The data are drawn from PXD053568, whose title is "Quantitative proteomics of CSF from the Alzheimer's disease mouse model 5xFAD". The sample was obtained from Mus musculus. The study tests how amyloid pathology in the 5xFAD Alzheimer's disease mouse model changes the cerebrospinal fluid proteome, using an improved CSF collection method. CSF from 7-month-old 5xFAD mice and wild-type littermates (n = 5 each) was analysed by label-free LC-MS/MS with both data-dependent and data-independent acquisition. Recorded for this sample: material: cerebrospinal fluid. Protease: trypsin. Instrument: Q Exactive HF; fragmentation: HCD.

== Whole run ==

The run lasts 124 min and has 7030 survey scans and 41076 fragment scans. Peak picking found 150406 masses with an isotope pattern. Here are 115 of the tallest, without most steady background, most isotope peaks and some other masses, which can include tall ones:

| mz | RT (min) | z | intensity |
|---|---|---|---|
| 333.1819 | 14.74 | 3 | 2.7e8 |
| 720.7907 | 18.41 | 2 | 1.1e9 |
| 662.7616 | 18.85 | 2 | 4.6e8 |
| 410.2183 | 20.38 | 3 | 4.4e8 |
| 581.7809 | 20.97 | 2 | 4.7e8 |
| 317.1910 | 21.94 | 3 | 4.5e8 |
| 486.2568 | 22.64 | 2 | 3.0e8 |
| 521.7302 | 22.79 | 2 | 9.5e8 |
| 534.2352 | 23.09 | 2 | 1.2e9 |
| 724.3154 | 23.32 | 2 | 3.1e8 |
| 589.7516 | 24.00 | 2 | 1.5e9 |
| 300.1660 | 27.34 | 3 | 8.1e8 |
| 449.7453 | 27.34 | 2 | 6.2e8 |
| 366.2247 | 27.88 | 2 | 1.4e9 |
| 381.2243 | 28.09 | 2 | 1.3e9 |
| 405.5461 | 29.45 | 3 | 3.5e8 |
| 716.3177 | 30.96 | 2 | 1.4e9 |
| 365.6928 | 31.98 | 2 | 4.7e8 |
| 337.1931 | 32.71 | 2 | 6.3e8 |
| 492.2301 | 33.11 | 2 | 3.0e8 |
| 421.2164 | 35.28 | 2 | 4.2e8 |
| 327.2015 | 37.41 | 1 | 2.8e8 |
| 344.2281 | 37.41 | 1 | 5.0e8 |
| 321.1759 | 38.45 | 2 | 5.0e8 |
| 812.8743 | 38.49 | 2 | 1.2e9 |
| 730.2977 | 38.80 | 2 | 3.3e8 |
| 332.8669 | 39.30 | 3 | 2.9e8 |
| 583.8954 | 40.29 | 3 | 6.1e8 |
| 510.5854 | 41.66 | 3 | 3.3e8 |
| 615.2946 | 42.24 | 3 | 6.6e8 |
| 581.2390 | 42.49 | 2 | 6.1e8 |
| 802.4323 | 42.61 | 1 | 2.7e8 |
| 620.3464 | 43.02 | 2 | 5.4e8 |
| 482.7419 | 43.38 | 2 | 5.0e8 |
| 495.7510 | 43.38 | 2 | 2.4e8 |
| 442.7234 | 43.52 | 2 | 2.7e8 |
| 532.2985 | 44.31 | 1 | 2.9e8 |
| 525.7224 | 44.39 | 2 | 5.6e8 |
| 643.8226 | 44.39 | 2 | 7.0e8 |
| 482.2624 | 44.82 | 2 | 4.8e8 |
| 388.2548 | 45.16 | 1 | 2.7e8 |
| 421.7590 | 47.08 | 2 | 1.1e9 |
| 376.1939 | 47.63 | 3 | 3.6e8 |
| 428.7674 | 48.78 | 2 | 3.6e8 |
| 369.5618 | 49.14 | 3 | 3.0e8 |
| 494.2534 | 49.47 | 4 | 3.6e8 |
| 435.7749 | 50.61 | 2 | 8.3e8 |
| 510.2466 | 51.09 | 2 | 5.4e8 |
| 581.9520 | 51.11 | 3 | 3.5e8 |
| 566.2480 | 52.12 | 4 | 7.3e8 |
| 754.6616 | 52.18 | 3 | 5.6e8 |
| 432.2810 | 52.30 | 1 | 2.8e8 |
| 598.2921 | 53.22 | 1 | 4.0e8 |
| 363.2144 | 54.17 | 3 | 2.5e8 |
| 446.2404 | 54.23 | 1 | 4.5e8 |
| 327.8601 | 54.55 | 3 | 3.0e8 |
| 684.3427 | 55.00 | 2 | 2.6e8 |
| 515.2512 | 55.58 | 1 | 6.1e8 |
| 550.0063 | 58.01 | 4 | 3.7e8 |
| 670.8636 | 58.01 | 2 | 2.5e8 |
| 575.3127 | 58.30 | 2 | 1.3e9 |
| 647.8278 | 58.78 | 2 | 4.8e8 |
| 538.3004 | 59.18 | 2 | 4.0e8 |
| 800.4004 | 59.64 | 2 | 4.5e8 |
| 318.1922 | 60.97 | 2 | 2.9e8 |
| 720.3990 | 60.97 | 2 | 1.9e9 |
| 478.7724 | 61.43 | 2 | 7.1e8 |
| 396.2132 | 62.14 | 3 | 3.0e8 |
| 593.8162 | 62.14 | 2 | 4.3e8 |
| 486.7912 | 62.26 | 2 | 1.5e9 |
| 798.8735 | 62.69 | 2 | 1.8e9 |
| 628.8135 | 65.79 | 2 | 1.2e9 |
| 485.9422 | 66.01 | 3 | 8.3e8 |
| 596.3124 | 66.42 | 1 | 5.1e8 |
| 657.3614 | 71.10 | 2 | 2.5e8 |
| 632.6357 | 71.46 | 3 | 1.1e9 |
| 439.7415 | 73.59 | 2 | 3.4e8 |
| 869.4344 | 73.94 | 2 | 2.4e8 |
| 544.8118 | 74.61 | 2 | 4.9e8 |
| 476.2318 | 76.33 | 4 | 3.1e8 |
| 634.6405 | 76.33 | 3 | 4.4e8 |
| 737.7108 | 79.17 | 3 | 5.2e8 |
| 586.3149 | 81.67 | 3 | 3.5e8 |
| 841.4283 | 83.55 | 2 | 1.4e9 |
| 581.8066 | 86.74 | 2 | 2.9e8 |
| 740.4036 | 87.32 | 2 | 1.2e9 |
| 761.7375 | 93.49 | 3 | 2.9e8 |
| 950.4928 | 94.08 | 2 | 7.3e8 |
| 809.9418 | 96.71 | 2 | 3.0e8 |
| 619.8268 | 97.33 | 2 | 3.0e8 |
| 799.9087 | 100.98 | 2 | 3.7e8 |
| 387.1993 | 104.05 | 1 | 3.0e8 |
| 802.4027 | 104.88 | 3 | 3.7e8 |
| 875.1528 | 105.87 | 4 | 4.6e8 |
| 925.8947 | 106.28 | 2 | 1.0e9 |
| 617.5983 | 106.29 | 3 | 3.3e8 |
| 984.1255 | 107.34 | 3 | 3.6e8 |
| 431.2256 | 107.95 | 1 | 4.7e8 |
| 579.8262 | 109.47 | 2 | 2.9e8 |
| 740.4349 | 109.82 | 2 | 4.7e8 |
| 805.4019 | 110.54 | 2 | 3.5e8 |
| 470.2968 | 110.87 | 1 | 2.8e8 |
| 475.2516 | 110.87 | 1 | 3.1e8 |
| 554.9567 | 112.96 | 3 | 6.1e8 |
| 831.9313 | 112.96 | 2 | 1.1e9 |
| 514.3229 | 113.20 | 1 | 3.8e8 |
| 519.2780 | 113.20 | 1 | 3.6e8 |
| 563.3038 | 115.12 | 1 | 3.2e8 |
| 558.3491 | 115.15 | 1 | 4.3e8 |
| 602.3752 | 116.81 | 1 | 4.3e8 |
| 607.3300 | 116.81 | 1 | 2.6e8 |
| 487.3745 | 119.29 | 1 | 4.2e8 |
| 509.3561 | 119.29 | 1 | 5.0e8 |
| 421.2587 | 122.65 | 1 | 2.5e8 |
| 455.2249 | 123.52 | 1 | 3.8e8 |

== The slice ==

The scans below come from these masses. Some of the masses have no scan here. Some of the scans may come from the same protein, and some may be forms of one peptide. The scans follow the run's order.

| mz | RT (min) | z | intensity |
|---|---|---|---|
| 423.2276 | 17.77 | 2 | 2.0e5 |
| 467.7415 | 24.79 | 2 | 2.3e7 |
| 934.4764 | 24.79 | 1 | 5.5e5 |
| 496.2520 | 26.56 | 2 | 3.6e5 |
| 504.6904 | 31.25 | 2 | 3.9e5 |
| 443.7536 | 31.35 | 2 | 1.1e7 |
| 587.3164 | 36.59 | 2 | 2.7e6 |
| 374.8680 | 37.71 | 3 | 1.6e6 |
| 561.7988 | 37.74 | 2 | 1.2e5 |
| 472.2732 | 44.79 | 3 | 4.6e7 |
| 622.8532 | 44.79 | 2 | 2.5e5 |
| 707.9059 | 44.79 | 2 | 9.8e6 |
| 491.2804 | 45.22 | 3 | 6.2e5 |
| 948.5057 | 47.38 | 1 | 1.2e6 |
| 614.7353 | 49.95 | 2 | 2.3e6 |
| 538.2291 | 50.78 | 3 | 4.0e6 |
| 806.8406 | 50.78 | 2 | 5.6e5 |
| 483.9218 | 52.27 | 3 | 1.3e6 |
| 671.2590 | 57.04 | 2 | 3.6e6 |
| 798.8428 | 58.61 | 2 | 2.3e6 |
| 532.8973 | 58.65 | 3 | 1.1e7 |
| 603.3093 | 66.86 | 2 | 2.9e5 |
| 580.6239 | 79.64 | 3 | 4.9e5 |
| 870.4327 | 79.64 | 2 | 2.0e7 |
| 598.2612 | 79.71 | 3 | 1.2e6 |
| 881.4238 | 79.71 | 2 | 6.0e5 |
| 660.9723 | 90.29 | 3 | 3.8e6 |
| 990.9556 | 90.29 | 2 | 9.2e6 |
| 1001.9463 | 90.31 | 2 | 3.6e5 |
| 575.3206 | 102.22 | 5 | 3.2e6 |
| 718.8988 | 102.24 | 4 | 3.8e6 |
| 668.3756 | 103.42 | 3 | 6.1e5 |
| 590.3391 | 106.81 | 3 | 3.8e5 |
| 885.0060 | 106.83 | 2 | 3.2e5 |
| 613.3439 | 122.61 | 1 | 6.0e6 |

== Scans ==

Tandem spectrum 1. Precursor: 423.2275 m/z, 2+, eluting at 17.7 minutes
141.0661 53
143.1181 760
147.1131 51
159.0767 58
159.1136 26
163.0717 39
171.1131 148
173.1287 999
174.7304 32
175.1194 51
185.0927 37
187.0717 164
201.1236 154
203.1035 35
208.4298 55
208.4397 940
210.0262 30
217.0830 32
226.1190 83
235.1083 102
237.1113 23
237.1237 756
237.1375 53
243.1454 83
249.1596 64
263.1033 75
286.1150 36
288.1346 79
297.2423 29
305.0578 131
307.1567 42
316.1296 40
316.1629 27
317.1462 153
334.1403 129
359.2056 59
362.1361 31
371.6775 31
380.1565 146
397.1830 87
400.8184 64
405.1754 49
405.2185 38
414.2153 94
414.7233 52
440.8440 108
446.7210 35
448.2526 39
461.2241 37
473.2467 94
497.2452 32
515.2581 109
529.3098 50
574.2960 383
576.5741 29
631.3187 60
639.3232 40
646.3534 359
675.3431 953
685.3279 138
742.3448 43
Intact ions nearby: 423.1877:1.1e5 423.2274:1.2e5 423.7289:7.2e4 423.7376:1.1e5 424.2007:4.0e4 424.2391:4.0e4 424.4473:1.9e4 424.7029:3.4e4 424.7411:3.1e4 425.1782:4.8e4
Putative peptide: GLTTRPGSG
Assignment confidence: confident, 98%
Runners-up: none close
From: Amyloid-beta precursor protein (App, P12023)
Fragment ions:
143.1181 → a2
163.0717 → y2
171.1131 → b2
317.1462 → y4
359.2056 → int TTR
473.2467 → y5
529.3098 → b5
574.2960 → y6
675.3431 → y7

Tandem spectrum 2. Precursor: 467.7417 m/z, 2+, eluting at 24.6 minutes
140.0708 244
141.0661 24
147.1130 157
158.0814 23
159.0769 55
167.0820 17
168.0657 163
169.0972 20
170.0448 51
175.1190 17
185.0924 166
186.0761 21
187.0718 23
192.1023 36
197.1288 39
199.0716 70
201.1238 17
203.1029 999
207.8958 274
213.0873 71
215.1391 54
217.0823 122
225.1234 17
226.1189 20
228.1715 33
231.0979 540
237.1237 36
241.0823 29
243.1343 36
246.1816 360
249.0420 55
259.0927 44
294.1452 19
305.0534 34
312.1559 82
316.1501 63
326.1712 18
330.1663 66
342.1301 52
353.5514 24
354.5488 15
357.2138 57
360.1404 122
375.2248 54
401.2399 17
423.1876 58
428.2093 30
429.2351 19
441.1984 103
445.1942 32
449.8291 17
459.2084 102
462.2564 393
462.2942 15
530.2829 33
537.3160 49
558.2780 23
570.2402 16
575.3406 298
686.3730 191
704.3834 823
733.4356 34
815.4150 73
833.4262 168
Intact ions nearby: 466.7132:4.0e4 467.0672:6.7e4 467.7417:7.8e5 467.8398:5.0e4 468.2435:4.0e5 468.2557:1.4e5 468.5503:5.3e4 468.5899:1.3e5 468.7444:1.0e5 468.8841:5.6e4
Putative peptide: TEEISEVK
Assignment confidence: confident, 99%
Runners-up: none close
From: Amyloid-beta precursor protein (App, P12023)
Fragment ions:
147.1130 → y1
199.0716 → int SE-H2O
201.1238 → int IS
203.1029 → a2
213.0873 → b2-H2O
215.1391 → int EI-CO
217.0823 → int SE
225.1234 → int EI-H2O
228.1715 → y2-H2O
231.0979 → b2
241.0823 → int EE-H2O
243.1343 → int EI
246.1816 → y2
259.0927 → int EE
312.1559 → int EIS-H2O
316.1501 → int SEV
330.1663 → int EIS
342.1301 → b3-H2O
357.2138 → y3-H2O
360.1404 → b3
375.2248 → y3
429.2351 → int ISEV
459.2084 → int EEIS
462.2564 → y4
575.3406 → y5
686.3730 → y6-H2O
704.3834 → y6
815.4150 → y7-H2O
833.4262 → y7

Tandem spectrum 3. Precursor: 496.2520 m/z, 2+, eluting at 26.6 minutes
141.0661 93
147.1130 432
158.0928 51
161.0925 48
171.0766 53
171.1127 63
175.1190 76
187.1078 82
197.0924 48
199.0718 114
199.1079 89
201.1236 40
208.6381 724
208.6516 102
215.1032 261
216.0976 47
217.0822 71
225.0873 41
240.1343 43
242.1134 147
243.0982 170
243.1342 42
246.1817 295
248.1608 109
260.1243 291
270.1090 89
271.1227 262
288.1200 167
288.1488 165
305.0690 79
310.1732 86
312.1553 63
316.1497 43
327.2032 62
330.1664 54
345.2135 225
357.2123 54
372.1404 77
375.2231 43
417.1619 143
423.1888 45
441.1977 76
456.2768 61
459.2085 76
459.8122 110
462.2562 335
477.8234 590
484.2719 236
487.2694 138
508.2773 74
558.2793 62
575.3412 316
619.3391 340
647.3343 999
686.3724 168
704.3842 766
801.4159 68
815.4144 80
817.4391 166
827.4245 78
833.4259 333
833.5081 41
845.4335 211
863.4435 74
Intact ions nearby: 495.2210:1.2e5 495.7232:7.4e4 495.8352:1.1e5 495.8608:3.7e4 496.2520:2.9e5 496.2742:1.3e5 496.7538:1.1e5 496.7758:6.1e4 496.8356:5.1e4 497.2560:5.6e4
Relative to scan 2, the neutral mass is about 57.02 Da heavier. Shared peaks include scan 2's y1, y2, y3, y4, y5, y6 and y7. Shifted by that mass: that scan's b2 to 288.1200, b3 to 417.1619.
Putative peptide: [Carbamidomethyl]-TEEISEVK
Assignment confidence: fairly confident, 85%
Runners-up: something unlisted (doubtful, 15%)
From: Amyloid-beta precursor protein (App, P12023)
Fragment ions:
147.1130 → y1
246.1817 → y2
260.1243 → a2
270.1090 → b2-H2O
288.1200 → b2
312.1553 → int EIS-H2O
316.1497 → int SEV
330.1664 → int EIS
357.2123 → y3-H2O
375.2231 → y3
417.1619 → b3
459.2085 → int EEIS
462.2562 → y4
575.3412 → y5
686.3724 → y6-H2O
704.3842 → y6
815.4144 → y7-H2O
833.4259 → y7

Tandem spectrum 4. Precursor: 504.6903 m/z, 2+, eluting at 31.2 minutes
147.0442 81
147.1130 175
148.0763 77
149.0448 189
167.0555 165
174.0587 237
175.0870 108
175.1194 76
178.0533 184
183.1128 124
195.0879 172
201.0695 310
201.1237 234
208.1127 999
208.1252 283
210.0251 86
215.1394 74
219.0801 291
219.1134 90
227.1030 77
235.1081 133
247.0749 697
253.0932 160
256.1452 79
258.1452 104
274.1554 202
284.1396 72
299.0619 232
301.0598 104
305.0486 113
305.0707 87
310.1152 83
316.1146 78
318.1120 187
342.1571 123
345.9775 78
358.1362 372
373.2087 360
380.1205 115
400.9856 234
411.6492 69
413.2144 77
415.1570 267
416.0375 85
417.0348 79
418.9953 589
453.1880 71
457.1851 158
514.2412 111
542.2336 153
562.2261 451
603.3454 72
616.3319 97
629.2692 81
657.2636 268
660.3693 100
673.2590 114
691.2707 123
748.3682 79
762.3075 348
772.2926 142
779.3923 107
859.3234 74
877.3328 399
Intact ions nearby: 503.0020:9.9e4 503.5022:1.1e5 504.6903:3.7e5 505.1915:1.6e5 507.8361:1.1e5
Putative peptide: MDAEFGHDS
Assignment confidence: confident, 99%
Runners-up: none close
From: Amyloid-beta precursor protein (App, P12023)
Fragment ions:
219.0801 → a2
247.0749 → b2
310.1152 → int GHD
316.1146 → int DAE
318.1120 → b3
342.1571 → int FGH
358.1362 → y3
415.1570 → y4
457.1851 → int FGHD
562.2261 → y5
673.2590 → y6-H2O
691.2707 → y6
762.3075 → y7
859.3234 → y8-H2O
877.3328 → y8

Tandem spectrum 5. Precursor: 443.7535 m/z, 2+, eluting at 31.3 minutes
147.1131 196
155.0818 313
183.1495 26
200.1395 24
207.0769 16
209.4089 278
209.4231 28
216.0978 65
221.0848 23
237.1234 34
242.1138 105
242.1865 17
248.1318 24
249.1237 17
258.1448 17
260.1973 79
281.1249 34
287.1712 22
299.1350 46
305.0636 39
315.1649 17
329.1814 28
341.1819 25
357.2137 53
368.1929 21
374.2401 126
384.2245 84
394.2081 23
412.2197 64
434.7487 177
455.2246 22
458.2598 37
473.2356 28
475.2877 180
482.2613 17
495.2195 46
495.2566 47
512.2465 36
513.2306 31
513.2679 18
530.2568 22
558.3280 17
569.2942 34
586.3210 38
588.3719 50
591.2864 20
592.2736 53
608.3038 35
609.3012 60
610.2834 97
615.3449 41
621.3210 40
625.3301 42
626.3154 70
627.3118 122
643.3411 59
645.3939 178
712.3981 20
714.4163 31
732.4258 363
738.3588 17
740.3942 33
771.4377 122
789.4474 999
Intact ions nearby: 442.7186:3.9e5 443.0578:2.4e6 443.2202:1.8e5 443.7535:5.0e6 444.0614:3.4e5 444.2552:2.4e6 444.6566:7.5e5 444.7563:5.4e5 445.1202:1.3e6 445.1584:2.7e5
Putative peptide: PGSGLTNIK
Assignment confidence: confident, 99%
Runners-up: none close
From: Amyloid-beta precursor protein (App, P12023)
Fragment ions:
147.1131 → y1
155.0818 → b2
216.0978 → int TN
242.1138 → b3
242.1865 → y2-H2O
258.1448 → int SGL
260.1973 → y2
281.1249 → b4-H2O
299.1350 → b4
315.1649 → int GSGL
329.1814 → int LTN
357.2137 → y3-NH3
374.2401 → y3
384.2245 → a5
394.2081 → b5-H2O
412.2197 → b5
434.7487 → precursor-H2O 2+
458.2598 → y4-NH3
475.2877 → y4
495.2566 → b6-H2O
513.2679 → b6
588.3719 → y5
609.3012 → b7-H2O
610.2834 → b7-NH3
627.3118 → b7
645.3939 → y6
712.3981 → a8
714.4163 → y7-H2O
732.4258 → y7
740.3942 → b8
771.4377 → y8-H2O
789.4474 → y8

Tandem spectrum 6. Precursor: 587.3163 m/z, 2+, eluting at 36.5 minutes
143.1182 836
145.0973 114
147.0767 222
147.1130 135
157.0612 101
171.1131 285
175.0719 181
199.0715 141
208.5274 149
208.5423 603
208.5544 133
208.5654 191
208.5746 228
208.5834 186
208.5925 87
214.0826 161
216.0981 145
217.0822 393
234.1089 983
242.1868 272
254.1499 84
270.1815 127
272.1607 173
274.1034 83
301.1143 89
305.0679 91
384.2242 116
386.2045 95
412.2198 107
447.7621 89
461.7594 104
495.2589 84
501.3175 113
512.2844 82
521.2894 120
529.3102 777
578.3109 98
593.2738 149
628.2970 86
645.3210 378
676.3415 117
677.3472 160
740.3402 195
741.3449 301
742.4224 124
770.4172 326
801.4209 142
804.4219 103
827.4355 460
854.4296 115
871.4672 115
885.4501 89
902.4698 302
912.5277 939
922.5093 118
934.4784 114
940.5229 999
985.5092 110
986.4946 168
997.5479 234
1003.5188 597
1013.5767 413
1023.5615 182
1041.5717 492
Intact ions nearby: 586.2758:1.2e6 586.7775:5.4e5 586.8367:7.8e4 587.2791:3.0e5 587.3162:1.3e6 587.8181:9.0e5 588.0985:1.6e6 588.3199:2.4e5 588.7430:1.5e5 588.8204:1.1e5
Compared with scan 1, this peptide measures about 328.18 Da heavier. The peaks in common include scan 1's b2 and b5. Shifted by that mass: that scan's y4 to 645.3210 (y7 here), y5 to 801.4209 (y8 here), y6 to 902.4698 (y9 here), y7 to 1003.5188 (y10 here).
Putative peptide: GLTTRPGSGLTN
Assignment confidence: confident, 99%
Runners-up: none close
From: Amyloid-beta precursor protein (App, P12023)
Fragment ions:
143.1182 → a2
171.1131 → b2
216.0981 → y2-H2O
217.0822 → y2-NH3
234.1089 → y2
254.1499 → b3-H2O
272.1607 → b3
386.2045 → y4-H2O
412.2198 → int PGSGL
461.7594 → b10-H2O 2+
501.3175 → a5
512.2844 → b5-NH3
521.2894 → b11 2+
529.3102 → b5
578.3109 → precursor-H2O 2+
628.2970 → y7-NH3
645.3210 → y7
742.4224 → a8
770.4172 → b8
801.4209 → y8
827.4355 → b9
885.4501 → y9-NH3
902.4698 → y9
912.5277 → a10
922.5093 → b10-H2O
940.5229 → b10
985.5092 → y10-H2O
986.4946 → y10-NH3
1003.5188 → y10
1013.5767 → a11
1023.5615 → b11-H2O
1041.5717 → b11

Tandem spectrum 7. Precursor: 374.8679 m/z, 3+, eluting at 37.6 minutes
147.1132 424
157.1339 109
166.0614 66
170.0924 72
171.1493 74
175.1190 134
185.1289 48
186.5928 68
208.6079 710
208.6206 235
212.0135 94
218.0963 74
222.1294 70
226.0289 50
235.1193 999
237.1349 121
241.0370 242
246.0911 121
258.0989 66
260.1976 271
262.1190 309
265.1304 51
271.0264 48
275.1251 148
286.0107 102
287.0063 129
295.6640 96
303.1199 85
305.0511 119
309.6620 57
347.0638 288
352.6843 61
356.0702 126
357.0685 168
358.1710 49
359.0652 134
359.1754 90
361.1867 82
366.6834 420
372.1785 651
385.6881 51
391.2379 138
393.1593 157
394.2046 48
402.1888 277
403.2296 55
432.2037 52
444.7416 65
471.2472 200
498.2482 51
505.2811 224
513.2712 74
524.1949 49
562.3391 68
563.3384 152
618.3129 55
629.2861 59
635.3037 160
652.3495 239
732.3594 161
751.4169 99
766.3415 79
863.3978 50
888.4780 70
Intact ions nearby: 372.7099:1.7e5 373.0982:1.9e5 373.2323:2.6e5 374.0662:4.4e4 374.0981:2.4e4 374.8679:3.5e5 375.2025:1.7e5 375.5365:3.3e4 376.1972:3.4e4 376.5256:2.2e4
Putative peptide: PHHVFNMLK
Assignment confidence: confident, 99%
Runners-up: none close
From: Amyloid-beta precursor protein (App, P12023)
Fragment ions:
147.1132 → y1
186.5928 → b3 2+
218.0963 → int NM-CO
235.1193 → b2
237.1349 → int HV
246.0911 → int NM
260.1976 → y2
262.1190 → int FN
275.1251 → int HH
309.6620 → b5 2+
358.1710 → b6-NH3 2+
359.1754 → int NML
361.1867 → int VFN
366.6834 → b6 2+
372.1785 → b3
391.2379 → y3
393.1593 → int FNM
432.2037 → b7 2+
444.7416 → y7 2+
471.2472 → b4
498.2482 → int HVFN
505.2811 → y4
513.2712 → y8 2+
618.3129 → b5
652.3495 → y5
732.3594 → b6
751.4169 → y6
863.3978 → b7
888.4780 → y7

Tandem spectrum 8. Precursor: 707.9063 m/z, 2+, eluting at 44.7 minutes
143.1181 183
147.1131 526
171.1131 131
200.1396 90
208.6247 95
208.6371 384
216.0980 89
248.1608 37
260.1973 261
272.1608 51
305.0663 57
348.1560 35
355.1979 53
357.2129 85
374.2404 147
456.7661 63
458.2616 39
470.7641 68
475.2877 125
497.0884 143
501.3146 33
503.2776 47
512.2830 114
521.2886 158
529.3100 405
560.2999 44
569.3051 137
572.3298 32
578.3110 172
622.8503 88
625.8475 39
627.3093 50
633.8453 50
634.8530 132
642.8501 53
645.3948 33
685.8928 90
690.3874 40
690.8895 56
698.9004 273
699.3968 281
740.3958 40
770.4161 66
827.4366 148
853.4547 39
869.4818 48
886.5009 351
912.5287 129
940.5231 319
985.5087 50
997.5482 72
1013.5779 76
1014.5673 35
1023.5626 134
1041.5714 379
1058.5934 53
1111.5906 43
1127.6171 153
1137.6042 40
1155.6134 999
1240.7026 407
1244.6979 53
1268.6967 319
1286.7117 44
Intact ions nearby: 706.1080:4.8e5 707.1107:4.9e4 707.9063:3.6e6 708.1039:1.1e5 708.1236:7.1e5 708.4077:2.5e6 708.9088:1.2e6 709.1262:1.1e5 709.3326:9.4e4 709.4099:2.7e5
Compared with scan 6, the neutral mass is about 241.18 Da heavier. The peaks in common include scan 6's b2, b3, b5, b8, b9, b10, b11 and b11 2+. Shifted by that mass: that scan's y2 to 475.2877 (y4 here), y7 to 886.5009 (y9 here), y10 to 1244.6979 (y12 here).
Putative peptide: GLTTRPGSGLTNIK
Assignment confidence: confident, 99%
Runners-up: none close
From: Amyloid-beta precursor protein (App, P12023)
Fragment ions:
143.1181 → a2
147.1131 → y1
171.1131 → b2
216.0980 → int TN
260.1973 → y2
272.1608 → b3
355.1979 → b4-H2O
357.2129 → y3-NH3
374.2404 → y3
458.2616 → y4-NH3
470.7641 → b10 2+
475.2877 → y4
501.3146 → a5
512.2830 → b5-NH3
521.2886 → b11 2+
529.3100 → b5
569.3051 → b12-H2O 2+
572.3298 → y11 2+
578.3110 → b12 2+
622.8503 → y12 2+
625.8475 → b13-H2O 2+
634.8530 → b13 2+
645.3948 → y6
698.9004 → precursor-H2O 2+
699.3968 → precursor-NH3 2+
770.4161 → b8
827.4366 → b9
869.4818 → y9-NH3
886.5009 → y9
912.5287 → a10
940.5231 → b10
1013.5779 → a11
1023.5626 → b11-H2O
1041.5714 → b11
1127.6171 → a12
1137.6042 → b12-H2O
1155.6134 → b12
1240.7026 → a13
1244.6979 → y12
1268.6967 → b13

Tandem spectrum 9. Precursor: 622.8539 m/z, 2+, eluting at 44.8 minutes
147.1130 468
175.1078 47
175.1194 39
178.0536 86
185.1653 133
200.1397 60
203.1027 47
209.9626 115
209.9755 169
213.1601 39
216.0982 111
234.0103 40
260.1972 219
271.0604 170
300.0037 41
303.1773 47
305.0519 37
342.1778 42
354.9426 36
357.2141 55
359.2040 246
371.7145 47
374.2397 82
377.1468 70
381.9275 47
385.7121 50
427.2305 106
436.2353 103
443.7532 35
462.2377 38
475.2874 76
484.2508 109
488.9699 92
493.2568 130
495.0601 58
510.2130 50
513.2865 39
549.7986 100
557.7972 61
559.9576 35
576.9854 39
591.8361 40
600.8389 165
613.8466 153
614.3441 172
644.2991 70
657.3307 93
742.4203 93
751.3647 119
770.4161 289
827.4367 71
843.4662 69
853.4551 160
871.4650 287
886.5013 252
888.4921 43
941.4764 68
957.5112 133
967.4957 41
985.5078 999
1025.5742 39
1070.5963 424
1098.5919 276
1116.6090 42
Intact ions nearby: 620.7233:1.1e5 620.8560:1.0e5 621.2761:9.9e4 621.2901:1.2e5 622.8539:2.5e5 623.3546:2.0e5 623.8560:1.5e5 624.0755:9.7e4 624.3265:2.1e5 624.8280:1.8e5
Relative to scan 8, the neutral mass is about 170.10 Da lighter. The two peak together, so the shorter may have broken off the longer in the ion source. Recurring here: scan 8's y1, y2, y3, y4 and y9. Shifted by that mass, divided by the ion's charge: that scan's b5 to 359.2040 (b3 here), b9 to 657.3307 (b7 here), b10 to 770.4161 (b8 here), b10 2+ to 385.7121 (b8 2+ here), b11 to 871.4650 (b9 here).
Putative peptide: TTRPGSGLTNIK
Assignment confidence: confident, 99%
Runners-up: none close
From: Amyloid-beta precursor protein (App, P12023)
Fragment ions:
147.1130 → y1
175.1078 → a2
203.1027 → b2
216.0982 → int TN
260.1972 → y2
342.1778 → b3-NH3
357.2141 → y3-NH3
359.2040 → b3
374.2397 → y3
385.7121 → b8 2+
427.2305 → b9-H2O 2+
436.2353 → b9 2+
443.7532 → y9 2+
475.2874 → y4
484.2508 → b10-H2O 2+
493.2568 → b10 2+
549.7986 → b11 2+
613.8466 → precursor-H2O 2+
614.3441 → precursor-NH3 2+
657.3307 → b7
742.4203 → a8
770.4161 → b8
843.4662 → a9
853.4551 → b9-H2O
871.4650 → b9
886.5013 → y9
957.5112 → a10
967.4957 → b10-H2O
985.5078 → b10
1025.5742 → y10-NH3
1070.5963 → a11
1098.5919 → b11

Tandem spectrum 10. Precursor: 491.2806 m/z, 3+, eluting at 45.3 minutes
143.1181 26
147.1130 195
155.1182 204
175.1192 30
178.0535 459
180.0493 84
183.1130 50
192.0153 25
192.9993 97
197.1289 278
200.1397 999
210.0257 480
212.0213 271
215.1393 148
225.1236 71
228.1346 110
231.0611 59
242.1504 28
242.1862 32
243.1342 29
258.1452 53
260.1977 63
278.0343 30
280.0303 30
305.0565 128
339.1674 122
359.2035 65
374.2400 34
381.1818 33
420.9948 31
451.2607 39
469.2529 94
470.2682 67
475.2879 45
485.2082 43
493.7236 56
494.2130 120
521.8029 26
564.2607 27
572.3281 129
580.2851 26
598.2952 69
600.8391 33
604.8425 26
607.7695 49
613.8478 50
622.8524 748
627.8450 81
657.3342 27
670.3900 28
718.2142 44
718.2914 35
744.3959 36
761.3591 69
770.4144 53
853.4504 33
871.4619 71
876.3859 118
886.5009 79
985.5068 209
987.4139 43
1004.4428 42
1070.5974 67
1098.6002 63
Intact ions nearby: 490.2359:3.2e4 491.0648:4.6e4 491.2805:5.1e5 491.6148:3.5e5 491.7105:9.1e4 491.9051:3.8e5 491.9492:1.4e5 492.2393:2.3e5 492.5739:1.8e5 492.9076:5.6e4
Compared with scan 8, this peptide measures about 57.02 Da heavier. The peaks in common include scan 8's y1, y2, y3, y4, y9, y11 2+ and y12 2+. Shifted by that mass: scan 8's b2 to 228.1346, b11 to 1098.6002.
Putative peptide: [Carbamidomethyl]-GLTTRPGSGLTNIK
Assignment confidence: leaning, 70%
Runners-up: something unlisted (doubtful, 30%)
From: Amyloid-beta precursor protein (App, P12023), if the peptide is right
Fragment ions:
147.1130 → y1
200.1397 → a2
228.1346 → b2
242.1862 → y2-H2O
258.1452 → int SGL
260.1977 → y2
359.2035 → int TTR
374.2400 → y3
475.2879 → y4
521.8029 → y10 2+
572.3281 → y11 2+
613.8478 → y12-H2O 2+
622.8524 → y12 2+
670.3900 → y13-H2O 2+
886.5009 → y9
1070.5974 → a11
1098.6002 → b11

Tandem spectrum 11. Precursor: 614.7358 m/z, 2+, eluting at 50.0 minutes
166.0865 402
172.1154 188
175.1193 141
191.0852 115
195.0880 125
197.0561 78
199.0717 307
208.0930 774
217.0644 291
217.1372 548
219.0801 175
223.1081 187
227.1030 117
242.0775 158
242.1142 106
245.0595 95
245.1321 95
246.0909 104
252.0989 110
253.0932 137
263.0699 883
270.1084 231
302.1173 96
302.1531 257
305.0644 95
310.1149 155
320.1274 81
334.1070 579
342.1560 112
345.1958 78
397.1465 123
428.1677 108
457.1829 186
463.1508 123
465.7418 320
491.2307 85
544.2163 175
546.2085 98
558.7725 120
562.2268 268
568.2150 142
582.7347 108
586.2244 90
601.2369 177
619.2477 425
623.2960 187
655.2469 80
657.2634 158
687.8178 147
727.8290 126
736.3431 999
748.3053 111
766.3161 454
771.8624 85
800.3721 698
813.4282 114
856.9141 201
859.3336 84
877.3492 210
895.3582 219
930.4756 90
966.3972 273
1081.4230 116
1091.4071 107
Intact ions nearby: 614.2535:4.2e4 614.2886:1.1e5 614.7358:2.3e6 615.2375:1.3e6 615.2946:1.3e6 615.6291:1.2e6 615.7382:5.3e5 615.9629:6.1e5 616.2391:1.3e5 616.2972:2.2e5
Putative peptide: M[Oxidation]DAEFGHDSGF
Assignment confidence: confident, 99%
Runners-up: none close
From: Amyloid-beta precursor protein (App, P12023)
Fragment ions:
166.0865 → y1
199.0717 → b2-CH4SO
223.1081 → y2
245.0595 → b2-H2O
263.0699 → b2
270.1084 → b3-CH4SO
310.1149 → int GHD
334.1070 → b3
342.1560 → int FGH
397.1465 → int GHDS
457.1829 → int FGHD
463.1508 → b4
544.2163 → y5-H2O
562.2268 → y5
582.7347 → precursor-CH4SO 2+
601.2369 → y6-H2O
619.2477 → y6
748.3053 → y7-H2O
766.3161 → y7
877.3492 → y8-H2O
895.3582 → y8
966.3972 → y9
1081.4230 → y10

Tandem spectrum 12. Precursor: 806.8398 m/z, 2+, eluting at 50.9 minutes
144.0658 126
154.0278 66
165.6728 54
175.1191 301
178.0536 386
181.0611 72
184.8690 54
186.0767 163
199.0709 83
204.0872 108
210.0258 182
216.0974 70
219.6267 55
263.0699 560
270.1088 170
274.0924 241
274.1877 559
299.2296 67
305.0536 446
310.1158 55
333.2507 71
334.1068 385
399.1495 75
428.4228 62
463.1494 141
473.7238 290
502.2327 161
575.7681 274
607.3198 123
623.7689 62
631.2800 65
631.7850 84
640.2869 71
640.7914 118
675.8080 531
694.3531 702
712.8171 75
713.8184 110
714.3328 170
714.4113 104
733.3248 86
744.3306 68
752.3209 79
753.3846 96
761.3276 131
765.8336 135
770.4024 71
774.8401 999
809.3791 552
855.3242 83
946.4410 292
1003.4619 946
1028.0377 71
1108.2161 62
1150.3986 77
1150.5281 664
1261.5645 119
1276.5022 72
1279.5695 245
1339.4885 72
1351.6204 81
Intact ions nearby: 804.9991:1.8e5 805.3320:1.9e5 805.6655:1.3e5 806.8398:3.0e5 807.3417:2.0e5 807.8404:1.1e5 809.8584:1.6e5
Compared with scan 11, this peptide measures about 384.21 Da heavier. The peaks in common include that scan's b2, b3 and b4. Shifted by that mass: that scan's y2 to 607.3198 (y5 here), y5 to 946.4410 (y8 here), y6 to 1003.4619 (y9 here), y7 to 1150.5281 (y10 here), y8 to 1279.5695 (y11 here).
Putative peptide: M[Oxidation]DAEFGHDSGFEVR
Assignment confidence: confident, 99%
Runners-up: none close
From: Amyloid-beta precursor protein (App, P12023)
Fragment ions:
175.1191 → y1
199.0709 → b2-CH4SO
263.0699 → b2
270.1088 → b3-CH4SO
274.1877 → y2
310.1158 → int GHD
334.1068 → b3
399.1495 → b4-CH4SO
463.1494 → b4
473.7238 → y8 2+
502.2327 → y9 2+
575.7681 → y10 2+
607.3198 → y5
631.2800 → y11-H2O 2+
631.7850 → y11-H2O 2+ M+1
640.2869 → y11 2+
675.8080 → y12 2+
694.3531 → y6
733.3248 → y13 2+
774.8401 → precursor-CH4SO 2+
809.3791 → y7
855.3242 → b8-CH4SO
946.4410 → y8
1003.4619 → y9
1150.5281 → y10
1261.5645 → y11-H2O
1279.5695 → y11
1339.4885 → b12

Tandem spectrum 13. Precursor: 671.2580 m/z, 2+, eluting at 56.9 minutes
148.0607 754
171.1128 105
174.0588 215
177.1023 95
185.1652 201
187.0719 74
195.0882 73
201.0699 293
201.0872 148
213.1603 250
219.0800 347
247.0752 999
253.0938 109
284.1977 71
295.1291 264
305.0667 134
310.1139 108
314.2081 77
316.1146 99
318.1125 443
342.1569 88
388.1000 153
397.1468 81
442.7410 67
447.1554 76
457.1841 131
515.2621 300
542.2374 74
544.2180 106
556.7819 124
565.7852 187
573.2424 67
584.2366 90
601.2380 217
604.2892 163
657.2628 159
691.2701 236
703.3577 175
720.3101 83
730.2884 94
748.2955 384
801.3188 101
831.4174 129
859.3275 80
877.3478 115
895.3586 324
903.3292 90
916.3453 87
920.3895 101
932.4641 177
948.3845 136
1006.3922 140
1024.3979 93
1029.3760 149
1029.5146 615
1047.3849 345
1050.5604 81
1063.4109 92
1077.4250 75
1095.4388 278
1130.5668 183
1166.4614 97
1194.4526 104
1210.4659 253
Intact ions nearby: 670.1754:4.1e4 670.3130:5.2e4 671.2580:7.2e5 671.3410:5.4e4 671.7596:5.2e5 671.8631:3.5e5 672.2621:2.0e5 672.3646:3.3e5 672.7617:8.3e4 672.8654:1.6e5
Against scan 4, the neutral mass is about 333.14 Da heavier. Shared peaks include that scan's b2 and b3. Shifted by that mass: scan 4's y3 to 691.2701 (y6 here), y4 to 748.2955 (y7 here), y5 to 895.3586 (y8 here), y6 to 1024.3979 (y9 here), y7 to 1095.4388 (y10 here).
Putative peptide: MDAEFGHDSGFE
Assignment confidence: confident, 99%
Runners-up: none close
From: Amyloid-beta precursor protein (App, P12023)
Fragment ions:
148.0607 → y1
187.0719 → int DA
195.0882 → int GH
201.0872 → int AE
219.0800 → a2
247.0752 → b2
253.0938 → int HD
295.1291 → y2
310.1139 → int GHD
316.1146 → int DAE
318.1125 → b3
342.1569 → int FGH
397.1468 → int GHDS
447.1554 → b4
457.1841 → int FGHD
691.2701 → y6
748.2955 → y7
877.3478 → y8-H2O
895.3586 → y8
903.3292 → b8
1006.3922 → y9-H2O
1024.3979 → y9
1029.3760 → b10-H2O
1047.3849 → b10
1077.4250 → y10-H2O
1095.4388 → y10
1166.4614 → a11
1194.4526 → b11
1210.4659 → y11

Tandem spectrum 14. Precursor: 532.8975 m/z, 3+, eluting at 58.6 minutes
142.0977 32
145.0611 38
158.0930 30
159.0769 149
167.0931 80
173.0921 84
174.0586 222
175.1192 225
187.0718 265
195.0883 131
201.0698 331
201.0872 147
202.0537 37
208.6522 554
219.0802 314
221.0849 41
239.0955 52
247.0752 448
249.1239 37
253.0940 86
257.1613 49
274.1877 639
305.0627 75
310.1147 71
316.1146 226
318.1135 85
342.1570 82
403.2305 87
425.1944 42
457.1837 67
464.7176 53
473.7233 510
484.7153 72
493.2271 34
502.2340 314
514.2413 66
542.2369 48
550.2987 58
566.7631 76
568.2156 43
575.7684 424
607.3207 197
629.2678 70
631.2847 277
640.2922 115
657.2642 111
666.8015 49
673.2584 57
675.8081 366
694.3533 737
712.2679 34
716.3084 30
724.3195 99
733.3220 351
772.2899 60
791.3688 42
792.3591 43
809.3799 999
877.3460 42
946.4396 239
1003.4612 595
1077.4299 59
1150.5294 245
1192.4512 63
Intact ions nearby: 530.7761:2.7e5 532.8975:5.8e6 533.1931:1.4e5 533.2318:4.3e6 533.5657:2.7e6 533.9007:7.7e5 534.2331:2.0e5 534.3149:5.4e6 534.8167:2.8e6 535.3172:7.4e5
Compared with scan 12, the neutral mass is about 15.99 Da lighter. Shared peaks include scan 12's y8 2+, y9, y9 2+, y10, y10 2+, y11 2+, y12 2+ and y13 2+. Moved by the same mass: that scan's b2 to 247.0752, b3 to 318.1135.
Putative peptide: MDAEFGHDSGFEVR
Assignment confidence: confident, 99%
Runners-up: none close
From: Amyloid-beta precursor protein (App, P12023)
Fragment ions:
145.0611 → int SG
158.0930 → y1-NH3
159.0769 → int DA-CO
167.0931 → int GH-CO
173.0921 → int AE-CO
175.1192 → y1
187.0718 → int DA
195.0883 → int GH
201.0872 → int AE
219.0802 → a2
247.0752 → b2
253.0940 → int HD
257.1613 → y2-NH3
274.1877 → y2
310.1147 → int GHD
316.1146 → int DAE
318.1135 → b3
342.1570 → int FGH
403.2305 → y3
457.1837 → int FGHD
464.7176 → y8-H2O 2+
473.7233 → y8 2+
493.2271 → y9-H2O 2+
502.2340 → y9 2+
550.2987 → y4
566.7631 → y10-H2O 2+
575.7684 → y10 2+
607.3207 → y5
631.2847 → y11-H2O 2+
640.2922 → y11 2+
666.8015 → y12-H2O 2+
675.8081 → y12 2+
694.3533 → y6
724.3195 → y13-H2O 2+
733.3220 → y13 2+
791.3688 → y7-H2O
792.3591 → y7-NH3
809.3799 → y7
946.4396 → y8
1003.4612 → y9
1150.5294 → y10

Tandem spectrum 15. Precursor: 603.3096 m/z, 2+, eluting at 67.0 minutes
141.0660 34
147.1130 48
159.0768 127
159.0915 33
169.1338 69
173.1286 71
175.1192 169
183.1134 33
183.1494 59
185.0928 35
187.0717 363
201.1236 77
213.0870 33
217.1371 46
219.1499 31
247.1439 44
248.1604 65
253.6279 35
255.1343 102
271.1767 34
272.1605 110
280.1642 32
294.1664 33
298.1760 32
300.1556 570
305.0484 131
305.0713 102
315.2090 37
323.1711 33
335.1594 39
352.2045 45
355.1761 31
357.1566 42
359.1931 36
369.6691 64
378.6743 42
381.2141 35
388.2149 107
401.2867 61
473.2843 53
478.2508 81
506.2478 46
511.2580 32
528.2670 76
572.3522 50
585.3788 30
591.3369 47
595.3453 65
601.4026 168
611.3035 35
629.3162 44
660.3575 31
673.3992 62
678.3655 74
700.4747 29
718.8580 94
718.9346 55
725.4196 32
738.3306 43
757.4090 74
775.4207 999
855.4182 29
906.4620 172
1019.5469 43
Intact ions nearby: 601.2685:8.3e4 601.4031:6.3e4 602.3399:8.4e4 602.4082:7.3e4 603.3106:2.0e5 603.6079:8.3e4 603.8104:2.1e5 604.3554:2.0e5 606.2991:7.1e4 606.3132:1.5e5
Putative peptide: DALMPSLTETK
Assignment confidence: confident, 99%
Runners-up: none close
From: Amyloid-beta precursor protein (App, P12023)
Fragment ions:
147.1130 → y1
159.0768 → a2
173.1286 → int SL-CO
183.1134 → int SL-H2O
185.0928 → int PS
187.0717 → b2
201.1236 → int SL
248.1604 → y2
272.1605 → a3
280.1642 → int PSL-H2O
298.1760 → int PSL
300.1556 → b3
359.1931 → y3-H2O
388.2149 → y7 2+
478.2508 → y4
528.2670 → int PSLTE
591.3369 → y5
629.3162 → int PSLTET
660.3575 → y6-H2O
678.3655 → y6
757.4090 → y7-H2O
775.4207 → y7
906.4620 → y8
1019.5469 → y9

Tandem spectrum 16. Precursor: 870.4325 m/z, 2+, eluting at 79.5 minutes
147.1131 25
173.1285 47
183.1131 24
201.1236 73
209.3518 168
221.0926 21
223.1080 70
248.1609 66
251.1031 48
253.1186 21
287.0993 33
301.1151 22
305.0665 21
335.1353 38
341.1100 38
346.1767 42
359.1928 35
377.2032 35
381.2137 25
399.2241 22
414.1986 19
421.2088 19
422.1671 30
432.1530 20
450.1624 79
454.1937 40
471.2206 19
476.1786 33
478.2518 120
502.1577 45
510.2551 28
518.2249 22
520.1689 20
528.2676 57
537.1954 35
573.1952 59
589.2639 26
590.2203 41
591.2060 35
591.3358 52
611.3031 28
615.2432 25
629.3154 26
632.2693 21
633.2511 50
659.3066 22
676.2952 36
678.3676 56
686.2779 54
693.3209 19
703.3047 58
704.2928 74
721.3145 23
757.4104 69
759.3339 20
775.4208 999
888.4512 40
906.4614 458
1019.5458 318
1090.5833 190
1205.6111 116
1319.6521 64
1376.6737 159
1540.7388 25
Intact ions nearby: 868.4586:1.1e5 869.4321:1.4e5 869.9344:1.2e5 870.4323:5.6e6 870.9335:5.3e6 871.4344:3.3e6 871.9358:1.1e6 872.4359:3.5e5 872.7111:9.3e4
Against scan 15, this peptide measures about 534.25 Da heavier. Recurring here: that scan's y1, y2, y4, y5, y6, y7, y8 and y9. Moved by the same mass: that scan's b2 to 721.3145 (b7 here).
Putative peptide: ISYGNDALMPSLTETK
Assignment confidence: confident, 99%
Runners-up: none close
From: Amyloid-beta precursor protein (App, P12023)
Fragment ions:
147.1131 → y1
173.1285 → a2
183.1131 → b2-H2O
201.1236 → b2
221.0926 → int YG
223.1080 → int SY-CO
248.1609 → y2
251.1031 → int SY
287.0993 → int GND
301.1151 → int NDA
335.1353 → int YGN
346.1767 → b3-H2O
359.1928 → y3-H2O
377.2032 → y3
399.2241 → int PSLT
414.1986 → int NDAL
421.2088 → b4
422.1671 → int SYGN
450.1624 → int YGND
478.2518 → y4
518.2249 → b5-NH3
528.2676 → int PSLTE
591.3358 → y5
629.3154 → int PSLTET
632.2693 → b6-H2O
633.2511 → b6-NH3
678.3676 → y6
693.3209 → a7
703.3047 → b7-H2O
704.2928 → b7-NH3
721.3145 → b7
757.4104 → y7-H2O
775.4208 → y7
888.4512 → y8-H2O
906.4614 → y8
1019.5458 → y9
1090.5833 → y10
1205.6111 → y11
1319.6521 → y12
1376.6737 → y13

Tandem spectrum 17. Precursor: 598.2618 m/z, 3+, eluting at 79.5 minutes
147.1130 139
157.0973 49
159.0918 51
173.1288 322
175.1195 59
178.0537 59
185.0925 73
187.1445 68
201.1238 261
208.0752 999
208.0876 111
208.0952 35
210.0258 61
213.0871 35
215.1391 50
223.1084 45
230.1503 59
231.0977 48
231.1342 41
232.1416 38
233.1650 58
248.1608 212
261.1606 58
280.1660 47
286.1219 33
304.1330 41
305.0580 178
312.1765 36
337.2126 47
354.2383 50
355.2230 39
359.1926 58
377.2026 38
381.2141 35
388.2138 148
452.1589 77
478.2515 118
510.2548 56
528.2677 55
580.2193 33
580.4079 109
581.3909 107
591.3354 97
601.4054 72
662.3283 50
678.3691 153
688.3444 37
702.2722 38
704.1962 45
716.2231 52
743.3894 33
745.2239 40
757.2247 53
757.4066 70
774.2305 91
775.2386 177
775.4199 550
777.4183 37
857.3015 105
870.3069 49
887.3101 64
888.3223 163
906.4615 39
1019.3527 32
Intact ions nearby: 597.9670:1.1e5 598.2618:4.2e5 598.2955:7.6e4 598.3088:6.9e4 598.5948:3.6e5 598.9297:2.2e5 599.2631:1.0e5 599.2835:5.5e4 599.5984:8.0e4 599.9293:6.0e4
Compared with scan 16, the neutral mass is about 52.91 Da heavier. Shared peaks include scan 16's y1, y2, y3, y4, y5, y6, y7 and y8. Moved by the same mass: that scan's b7 to 774.2305.
Putative peptide: ISYGNDALMPSLTETK and an iron(III) ion in place of three protons (+52.911 Da), position not fixed by the fragments
Assignment confidence: fairly confident, 90%
Runners-up: none close
From: Amyloid-beta precursor protein (App, P12023)
Fragment ions:
147.1130 → y1
173.1288 → a2
201.1238 → b2
230.1503 → y2-H2O
231.1342 → y2-NH3
248.1608 → y2
359.1926 → y3-H2O
377.2026 → y3
388.2138 → y7 2+
478.2515 → y4
528.2677 → int PSLTE
591.3354 → y5
678.3691 → y6
757.4066 → y7-H2O
774.2305 → b7
775.4199 → y7
887.3101 → b8
906.4615 → y8

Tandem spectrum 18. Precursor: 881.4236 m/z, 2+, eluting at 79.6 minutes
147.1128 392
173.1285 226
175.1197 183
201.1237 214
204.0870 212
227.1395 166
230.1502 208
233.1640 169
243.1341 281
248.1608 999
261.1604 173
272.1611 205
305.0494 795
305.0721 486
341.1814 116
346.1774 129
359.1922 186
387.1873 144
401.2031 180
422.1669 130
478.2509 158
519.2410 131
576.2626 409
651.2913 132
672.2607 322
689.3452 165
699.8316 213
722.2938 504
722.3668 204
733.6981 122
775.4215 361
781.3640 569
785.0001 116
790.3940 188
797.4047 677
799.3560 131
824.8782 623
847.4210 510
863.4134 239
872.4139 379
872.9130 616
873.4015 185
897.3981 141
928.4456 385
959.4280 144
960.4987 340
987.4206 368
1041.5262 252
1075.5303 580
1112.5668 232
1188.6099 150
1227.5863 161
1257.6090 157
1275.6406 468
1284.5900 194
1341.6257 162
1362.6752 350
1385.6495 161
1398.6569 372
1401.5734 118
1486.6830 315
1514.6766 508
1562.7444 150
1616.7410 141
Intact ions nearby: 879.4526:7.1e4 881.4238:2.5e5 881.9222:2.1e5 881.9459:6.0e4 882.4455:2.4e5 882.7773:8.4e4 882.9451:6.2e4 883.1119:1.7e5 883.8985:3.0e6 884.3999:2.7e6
Putative peptide: no peptide assigned

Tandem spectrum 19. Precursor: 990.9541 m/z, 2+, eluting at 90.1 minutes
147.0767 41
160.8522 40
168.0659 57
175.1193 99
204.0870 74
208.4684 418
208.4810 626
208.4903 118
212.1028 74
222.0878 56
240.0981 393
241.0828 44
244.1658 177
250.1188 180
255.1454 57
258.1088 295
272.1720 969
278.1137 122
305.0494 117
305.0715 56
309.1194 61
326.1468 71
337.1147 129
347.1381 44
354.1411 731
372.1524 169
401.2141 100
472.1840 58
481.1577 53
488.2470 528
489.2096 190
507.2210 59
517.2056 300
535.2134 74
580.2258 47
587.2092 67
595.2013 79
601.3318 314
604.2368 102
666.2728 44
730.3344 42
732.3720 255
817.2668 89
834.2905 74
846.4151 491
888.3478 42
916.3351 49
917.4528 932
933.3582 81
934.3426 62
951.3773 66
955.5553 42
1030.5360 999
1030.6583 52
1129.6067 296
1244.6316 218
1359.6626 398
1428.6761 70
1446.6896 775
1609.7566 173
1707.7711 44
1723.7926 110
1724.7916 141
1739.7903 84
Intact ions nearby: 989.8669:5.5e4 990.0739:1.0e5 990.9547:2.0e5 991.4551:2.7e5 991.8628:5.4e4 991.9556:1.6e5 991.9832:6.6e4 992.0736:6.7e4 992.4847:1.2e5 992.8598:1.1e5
Putative peptide: EQNYSDDVLANMISEPR
Assignment confidence: confident, 99%
Runners-up: none close
From: Amyloid-beta precursor protein (App, P12023)
Fragment ions:
175.1193 → y1
240.0981 → b2-H2O
241.0828 → b2-NH3
250.1188 → int NY-CO
255.1454 → y2-NH3
258.1088 → b2
272.1720 → y2
278.1137 → int NY
354.1411 → b3-H2O
372.1524 → b3
401.2141 → y3
481.1577 → int YSDD
488.2470 → y4
507.2210 → a4
517.2056 → b4-H2O
535.2134 → b4
601.3318 → y5
604.2368 → b5-H2O
732.3720 → y6
834.2905 → b7-H2O
846.4151 → y7
917.4528 → y8
933.3582 → b8-H2O
934.3426 → b8-NH3
951.3773 → b8
1030.5360 → y9
1129.6067 → y10
1244.6316 → y11
1359.6626 → y12
1428.6761 → y13-H2O
1446.6896 → y13
1609.7566 → y14
1723.7926 → y15
1724.7916 → y15 M+1

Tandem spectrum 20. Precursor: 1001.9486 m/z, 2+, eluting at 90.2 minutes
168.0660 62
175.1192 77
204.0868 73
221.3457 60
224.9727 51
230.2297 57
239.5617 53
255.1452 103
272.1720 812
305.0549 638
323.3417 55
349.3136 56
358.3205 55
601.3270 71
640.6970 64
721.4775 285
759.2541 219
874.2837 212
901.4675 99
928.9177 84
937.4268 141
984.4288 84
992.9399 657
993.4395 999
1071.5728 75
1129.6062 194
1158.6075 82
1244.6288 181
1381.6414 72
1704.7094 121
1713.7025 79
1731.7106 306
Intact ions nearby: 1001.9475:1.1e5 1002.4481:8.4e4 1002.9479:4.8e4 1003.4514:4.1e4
Putative peptide: EQNYSDDVLANMISEPR + a sodium ion in place of a proton (+21.982 Da) (site open)
Assignment confidence: tentative, 40%
Runners-up: something unlisted (tentative, 60%)
From: Amyloid-beta precursor protein (App, P12023), if the peptide is right
Fragment ions:
175.1192 → y1
255.1452 → y2-NH3
272.1720 → y2
601.3270 → y5
759.2541 → b6
874.2837 → b7
928.9177 → y16-NH3 2+
937.4268 → y16 2+
992.9399 → precursor-H2O 2+
993.4395 → precursor-NH3 2+
1129.6062 → y10
1244.6288 → y11
1381.6414 → y12
1713.7025 → b15-H2O
1731.7106 → b15

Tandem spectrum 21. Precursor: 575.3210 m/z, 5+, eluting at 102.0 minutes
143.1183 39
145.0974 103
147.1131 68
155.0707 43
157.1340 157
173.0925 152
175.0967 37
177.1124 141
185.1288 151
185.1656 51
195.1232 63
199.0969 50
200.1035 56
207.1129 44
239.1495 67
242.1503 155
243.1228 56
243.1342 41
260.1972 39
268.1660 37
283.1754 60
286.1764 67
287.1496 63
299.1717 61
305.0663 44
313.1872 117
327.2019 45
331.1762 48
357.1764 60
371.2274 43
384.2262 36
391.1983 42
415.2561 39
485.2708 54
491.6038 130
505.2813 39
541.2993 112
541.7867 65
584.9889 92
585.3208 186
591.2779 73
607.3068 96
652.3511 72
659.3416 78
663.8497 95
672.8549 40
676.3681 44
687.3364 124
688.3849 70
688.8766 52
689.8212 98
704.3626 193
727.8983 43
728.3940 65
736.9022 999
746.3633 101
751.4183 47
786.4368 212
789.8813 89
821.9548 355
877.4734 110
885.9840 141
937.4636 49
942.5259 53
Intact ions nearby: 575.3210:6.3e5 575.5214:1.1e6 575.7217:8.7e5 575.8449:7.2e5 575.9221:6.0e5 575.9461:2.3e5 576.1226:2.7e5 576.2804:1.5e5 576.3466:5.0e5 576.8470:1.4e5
Against scan 7, this peptide measures about 1749.99 Da heavier. The peaks in common include scan 7's y1, y2, y4, y5 and y6.
Putative peptide: LALENYITALQAVPPRPHHVFNMLK
Assignment confidence: confident, 99%
Runners-up: none close
From: Amyloid-beta precursor protein (App, P12023)
Fragment ions:
145.0974 → int TA-CO
147.1131 → y1
157.1340 → a2
173.0925 → int TA
185.1288 → b2
200.1035 → int QA
242.1503 → int LQ
243.1342 → int LE
260.1972 → y2
268.1660 → int AVP
286.1764 → int ITA
299.1717 → int QAV
313.1872 → int ALQ
357.1764 → int LEN
384.2262 → int ALQA
391.1983 → int NYI
491.6038 → y12 3+
505.2813 → y4
541.2993 → b5
652.3511 → y5
676.3681 → a6
687.3364 → b6-NH3
704.3626 → b6
728.3940 → y12-NH3 2+
736.9022 → y12 2+
751.4183 → y6
786.4368 → y13 2+
821.9548 → y14 2+
877.4734 → y15-NH3 2+
885.9840 → y15 2+
942.5259 → y16 2+

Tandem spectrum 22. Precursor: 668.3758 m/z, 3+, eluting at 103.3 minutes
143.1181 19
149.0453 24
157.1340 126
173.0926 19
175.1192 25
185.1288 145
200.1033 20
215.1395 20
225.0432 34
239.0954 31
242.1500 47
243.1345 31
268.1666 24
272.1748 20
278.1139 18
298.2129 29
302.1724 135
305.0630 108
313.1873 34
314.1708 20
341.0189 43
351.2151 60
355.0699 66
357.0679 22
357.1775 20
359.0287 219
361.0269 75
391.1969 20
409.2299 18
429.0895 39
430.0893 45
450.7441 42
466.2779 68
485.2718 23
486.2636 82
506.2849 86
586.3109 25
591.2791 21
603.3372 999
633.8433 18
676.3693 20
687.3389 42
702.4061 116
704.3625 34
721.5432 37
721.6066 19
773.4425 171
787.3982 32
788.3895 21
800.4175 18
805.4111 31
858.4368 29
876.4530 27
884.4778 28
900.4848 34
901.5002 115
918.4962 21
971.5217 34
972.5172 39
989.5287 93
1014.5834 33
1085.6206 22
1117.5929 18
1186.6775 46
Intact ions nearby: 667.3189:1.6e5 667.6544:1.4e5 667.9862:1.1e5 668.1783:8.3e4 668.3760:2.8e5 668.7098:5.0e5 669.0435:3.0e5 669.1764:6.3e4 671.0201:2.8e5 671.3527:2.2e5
Compared with scan 21, this peptide measures about 869.46 Da lighter. Shared peaks include scan 21's b2 and b6. Moved by the same mass, divided by the ion's charge: that scan's y12 2+ to 302.1724 (y5 2+ here).
Putative peptide: LALENYITALQAVPPRPH
Assignment confidence: confident, 99%
Runners-up: none close
From: Amyloid-beta precursor protein (App, P12023)
Fragment ions:
157.1340 → a2
173.0926 → int TA
185.1288 → b2
200.1033 → int QA
215.1395 → int IT
242.1500 → int LQ
243.1345 → int LE
268.1666 → int AVP
278.1139 → int NY
298.2129 → b3
302.1724 → y5 2+
313.1873 → int ALQ
314.1708 → int ALE
351.2151 → int PPR
357.1775 → int LEN
391.1969 → int NYI
409.2299 → y3
506.2849 → y4
586.3109 → y5-NH3
603.3372 → y5
676.3693 → a6
687.3389 → b6-NH3
702.4061 → y6
704.3625 → b6
773.4425 → y7
800.4175 → b7-NH3
884.4778 → y8-NH3
900.4848 → b8-H2O
901.5002 → y8
918.4962 → b8
971.5217 → b9-H2O
972.5172 → b9-H2O M+1
989.5287 → b9
1014.5834 → y9
1085.6206 → y10
1186.6775 → y11

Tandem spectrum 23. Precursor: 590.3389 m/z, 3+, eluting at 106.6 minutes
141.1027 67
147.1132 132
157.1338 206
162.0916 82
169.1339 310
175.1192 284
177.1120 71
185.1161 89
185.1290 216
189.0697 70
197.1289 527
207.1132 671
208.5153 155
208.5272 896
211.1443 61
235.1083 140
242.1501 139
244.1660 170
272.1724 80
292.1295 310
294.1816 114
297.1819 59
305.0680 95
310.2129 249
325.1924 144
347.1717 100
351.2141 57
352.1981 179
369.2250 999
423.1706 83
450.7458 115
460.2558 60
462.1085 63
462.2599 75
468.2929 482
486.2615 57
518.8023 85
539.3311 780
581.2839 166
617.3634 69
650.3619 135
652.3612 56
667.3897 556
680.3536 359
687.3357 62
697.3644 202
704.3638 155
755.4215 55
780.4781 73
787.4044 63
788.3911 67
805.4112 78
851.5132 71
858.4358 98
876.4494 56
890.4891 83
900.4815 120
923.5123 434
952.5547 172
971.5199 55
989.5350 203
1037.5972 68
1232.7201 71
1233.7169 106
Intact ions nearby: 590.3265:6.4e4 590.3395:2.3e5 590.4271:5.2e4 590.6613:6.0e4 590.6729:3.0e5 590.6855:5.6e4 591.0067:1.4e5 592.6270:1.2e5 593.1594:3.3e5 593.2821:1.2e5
Relative to scan 22, this peptide measures about 234.11 Da lighter. The peaks in common include scan 22's b2, b6 and b9. Shifted by that mass, divided by the ion's charge: scan 22's y3 to 175.1192 (y1 here), y4 to 272.1724 (y2 here), y5 to 369.2250 (y3 here), y5 2+ to 185.1161 (y3 2+ here), y6 to 468.2929 (y4 here).
Putative peptide: LALENYITALQAVPPR
Assignment confidence: confident, 99%
Runners-up: none close
From: Amyloid-beta precursor protein (App, P12023)
Fragment ions:
157.1338 → a2
169.1339 → int VP-CO
175.1192 → y1
185.1161 → y3 2+
185.1290 → b2
197.1289 → int VP
242.1501 → int LQ
272.1724 → y2
294.1816 → int VPP
351.2141 → y3-H2O
352.1981 → y3-NH3
369.2250 → y3
468.2929 → y4
539.3311 → y5
650.3619 → y6-NH3
667.3897 → y6
687.3357 → b6-NH3
704.3638 → b6
780.4781 → y7
851.5132 → y8
900.4815 → b8-H2O
952.5547 → y9
971.5199 → b9-H2O
989.5350 → b9

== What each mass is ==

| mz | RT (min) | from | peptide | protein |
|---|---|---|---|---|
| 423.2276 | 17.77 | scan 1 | GLTTRPGSG | App |
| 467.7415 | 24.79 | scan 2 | TEEISEVK | App |
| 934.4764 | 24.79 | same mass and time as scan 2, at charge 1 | TEEISEVK | App |
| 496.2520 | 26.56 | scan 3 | [Carbamidomethyl]-TEEISEVK | App |
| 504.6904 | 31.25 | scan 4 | MDAEFGHDS | App |
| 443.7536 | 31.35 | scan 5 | PGSGLTNIK | App |
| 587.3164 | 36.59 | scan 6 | GLTTRPGSGLTN | App |
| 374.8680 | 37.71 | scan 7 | PHHVFNMLK | App |
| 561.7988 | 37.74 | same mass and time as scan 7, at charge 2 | PHHVFNMLK | App |
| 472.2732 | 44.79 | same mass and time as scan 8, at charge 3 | GLTTRPGSGLTNIK | App |
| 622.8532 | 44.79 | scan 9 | TTRPGSGLTNIK | App |
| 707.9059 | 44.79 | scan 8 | GLTTRPGSGLTNIK | App |
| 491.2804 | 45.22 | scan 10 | [Carbamidomethyl]-GLTTRPGSGLTNIK (uncertain) | App, if the peptide is right |
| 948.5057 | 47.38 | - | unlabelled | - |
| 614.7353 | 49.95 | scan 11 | M[Oxidation]DAEFGHDSGF | App |
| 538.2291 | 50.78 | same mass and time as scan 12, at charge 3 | M[Oxidation]DAEFGHDSGFEVR | App |
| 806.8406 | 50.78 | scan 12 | M[Oxidation]DAEFGHDSGFEVR | App |
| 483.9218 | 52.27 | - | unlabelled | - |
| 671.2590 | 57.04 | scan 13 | MDAEFGHDSGFE | App |
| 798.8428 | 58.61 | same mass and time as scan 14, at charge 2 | MDAEFGHDSGFEVR | App |
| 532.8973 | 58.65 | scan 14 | MDAEFGHDSGFEVR | App |
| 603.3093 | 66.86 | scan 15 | DALMPSLTETK | App |
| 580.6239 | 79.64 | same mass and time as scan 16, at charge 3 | ISYGNDALMPSLTETK | App |
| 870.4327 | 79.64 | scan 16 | ISYGNDALMPSLTETK | App |
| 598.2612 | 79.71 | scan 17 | ISYGNDALMPSLTETK + an iron(III) ion in place of three protons (+52.911 Da) (site open) | App |
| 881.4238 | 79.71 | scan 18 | unlabelled | - |
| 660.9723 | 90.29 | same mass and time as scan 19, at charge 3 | EQNYSDDVLANMISEPR | App |
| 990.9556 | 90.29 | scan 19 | EQNYSDDVLANMISEPR | App |
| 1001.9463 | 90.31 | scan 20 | EQNYSDDVLANMISEPR plus a sodium ion in place of a proton (+21.982 Da), site not determined (only a guess) | App, if the peptide is right |
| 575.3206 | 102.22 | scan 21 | LALENYITALQAVPPRPHHVFNMLK | App |
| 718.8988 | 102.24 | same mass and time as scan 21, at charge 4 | LALENYITALQAVPPRPHHVFNMLK | App |
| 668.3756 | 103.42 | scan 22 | LALENYITALQAVPPRPH | App |
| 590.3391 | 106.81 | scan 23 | LALENYITALQAVPPR | App |
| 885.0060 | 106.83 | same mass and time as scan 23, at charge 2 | LALENYITALQAVPPR | App |
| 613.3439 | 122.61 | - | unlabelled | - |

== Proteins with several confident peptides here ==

- Scans 1, 2, 3, 4, 5, 6, 7, 8, 9, 11, 12, 13, 14, 15, 16, 17, 19, 21, 22 and 23: 17 peptides of Amyloid-beta precursor protein (App, P12023). These scans cover residues 471-495, 569-601 and 649-684 of its 770 residues. Scans 10 and 20 may belong here too.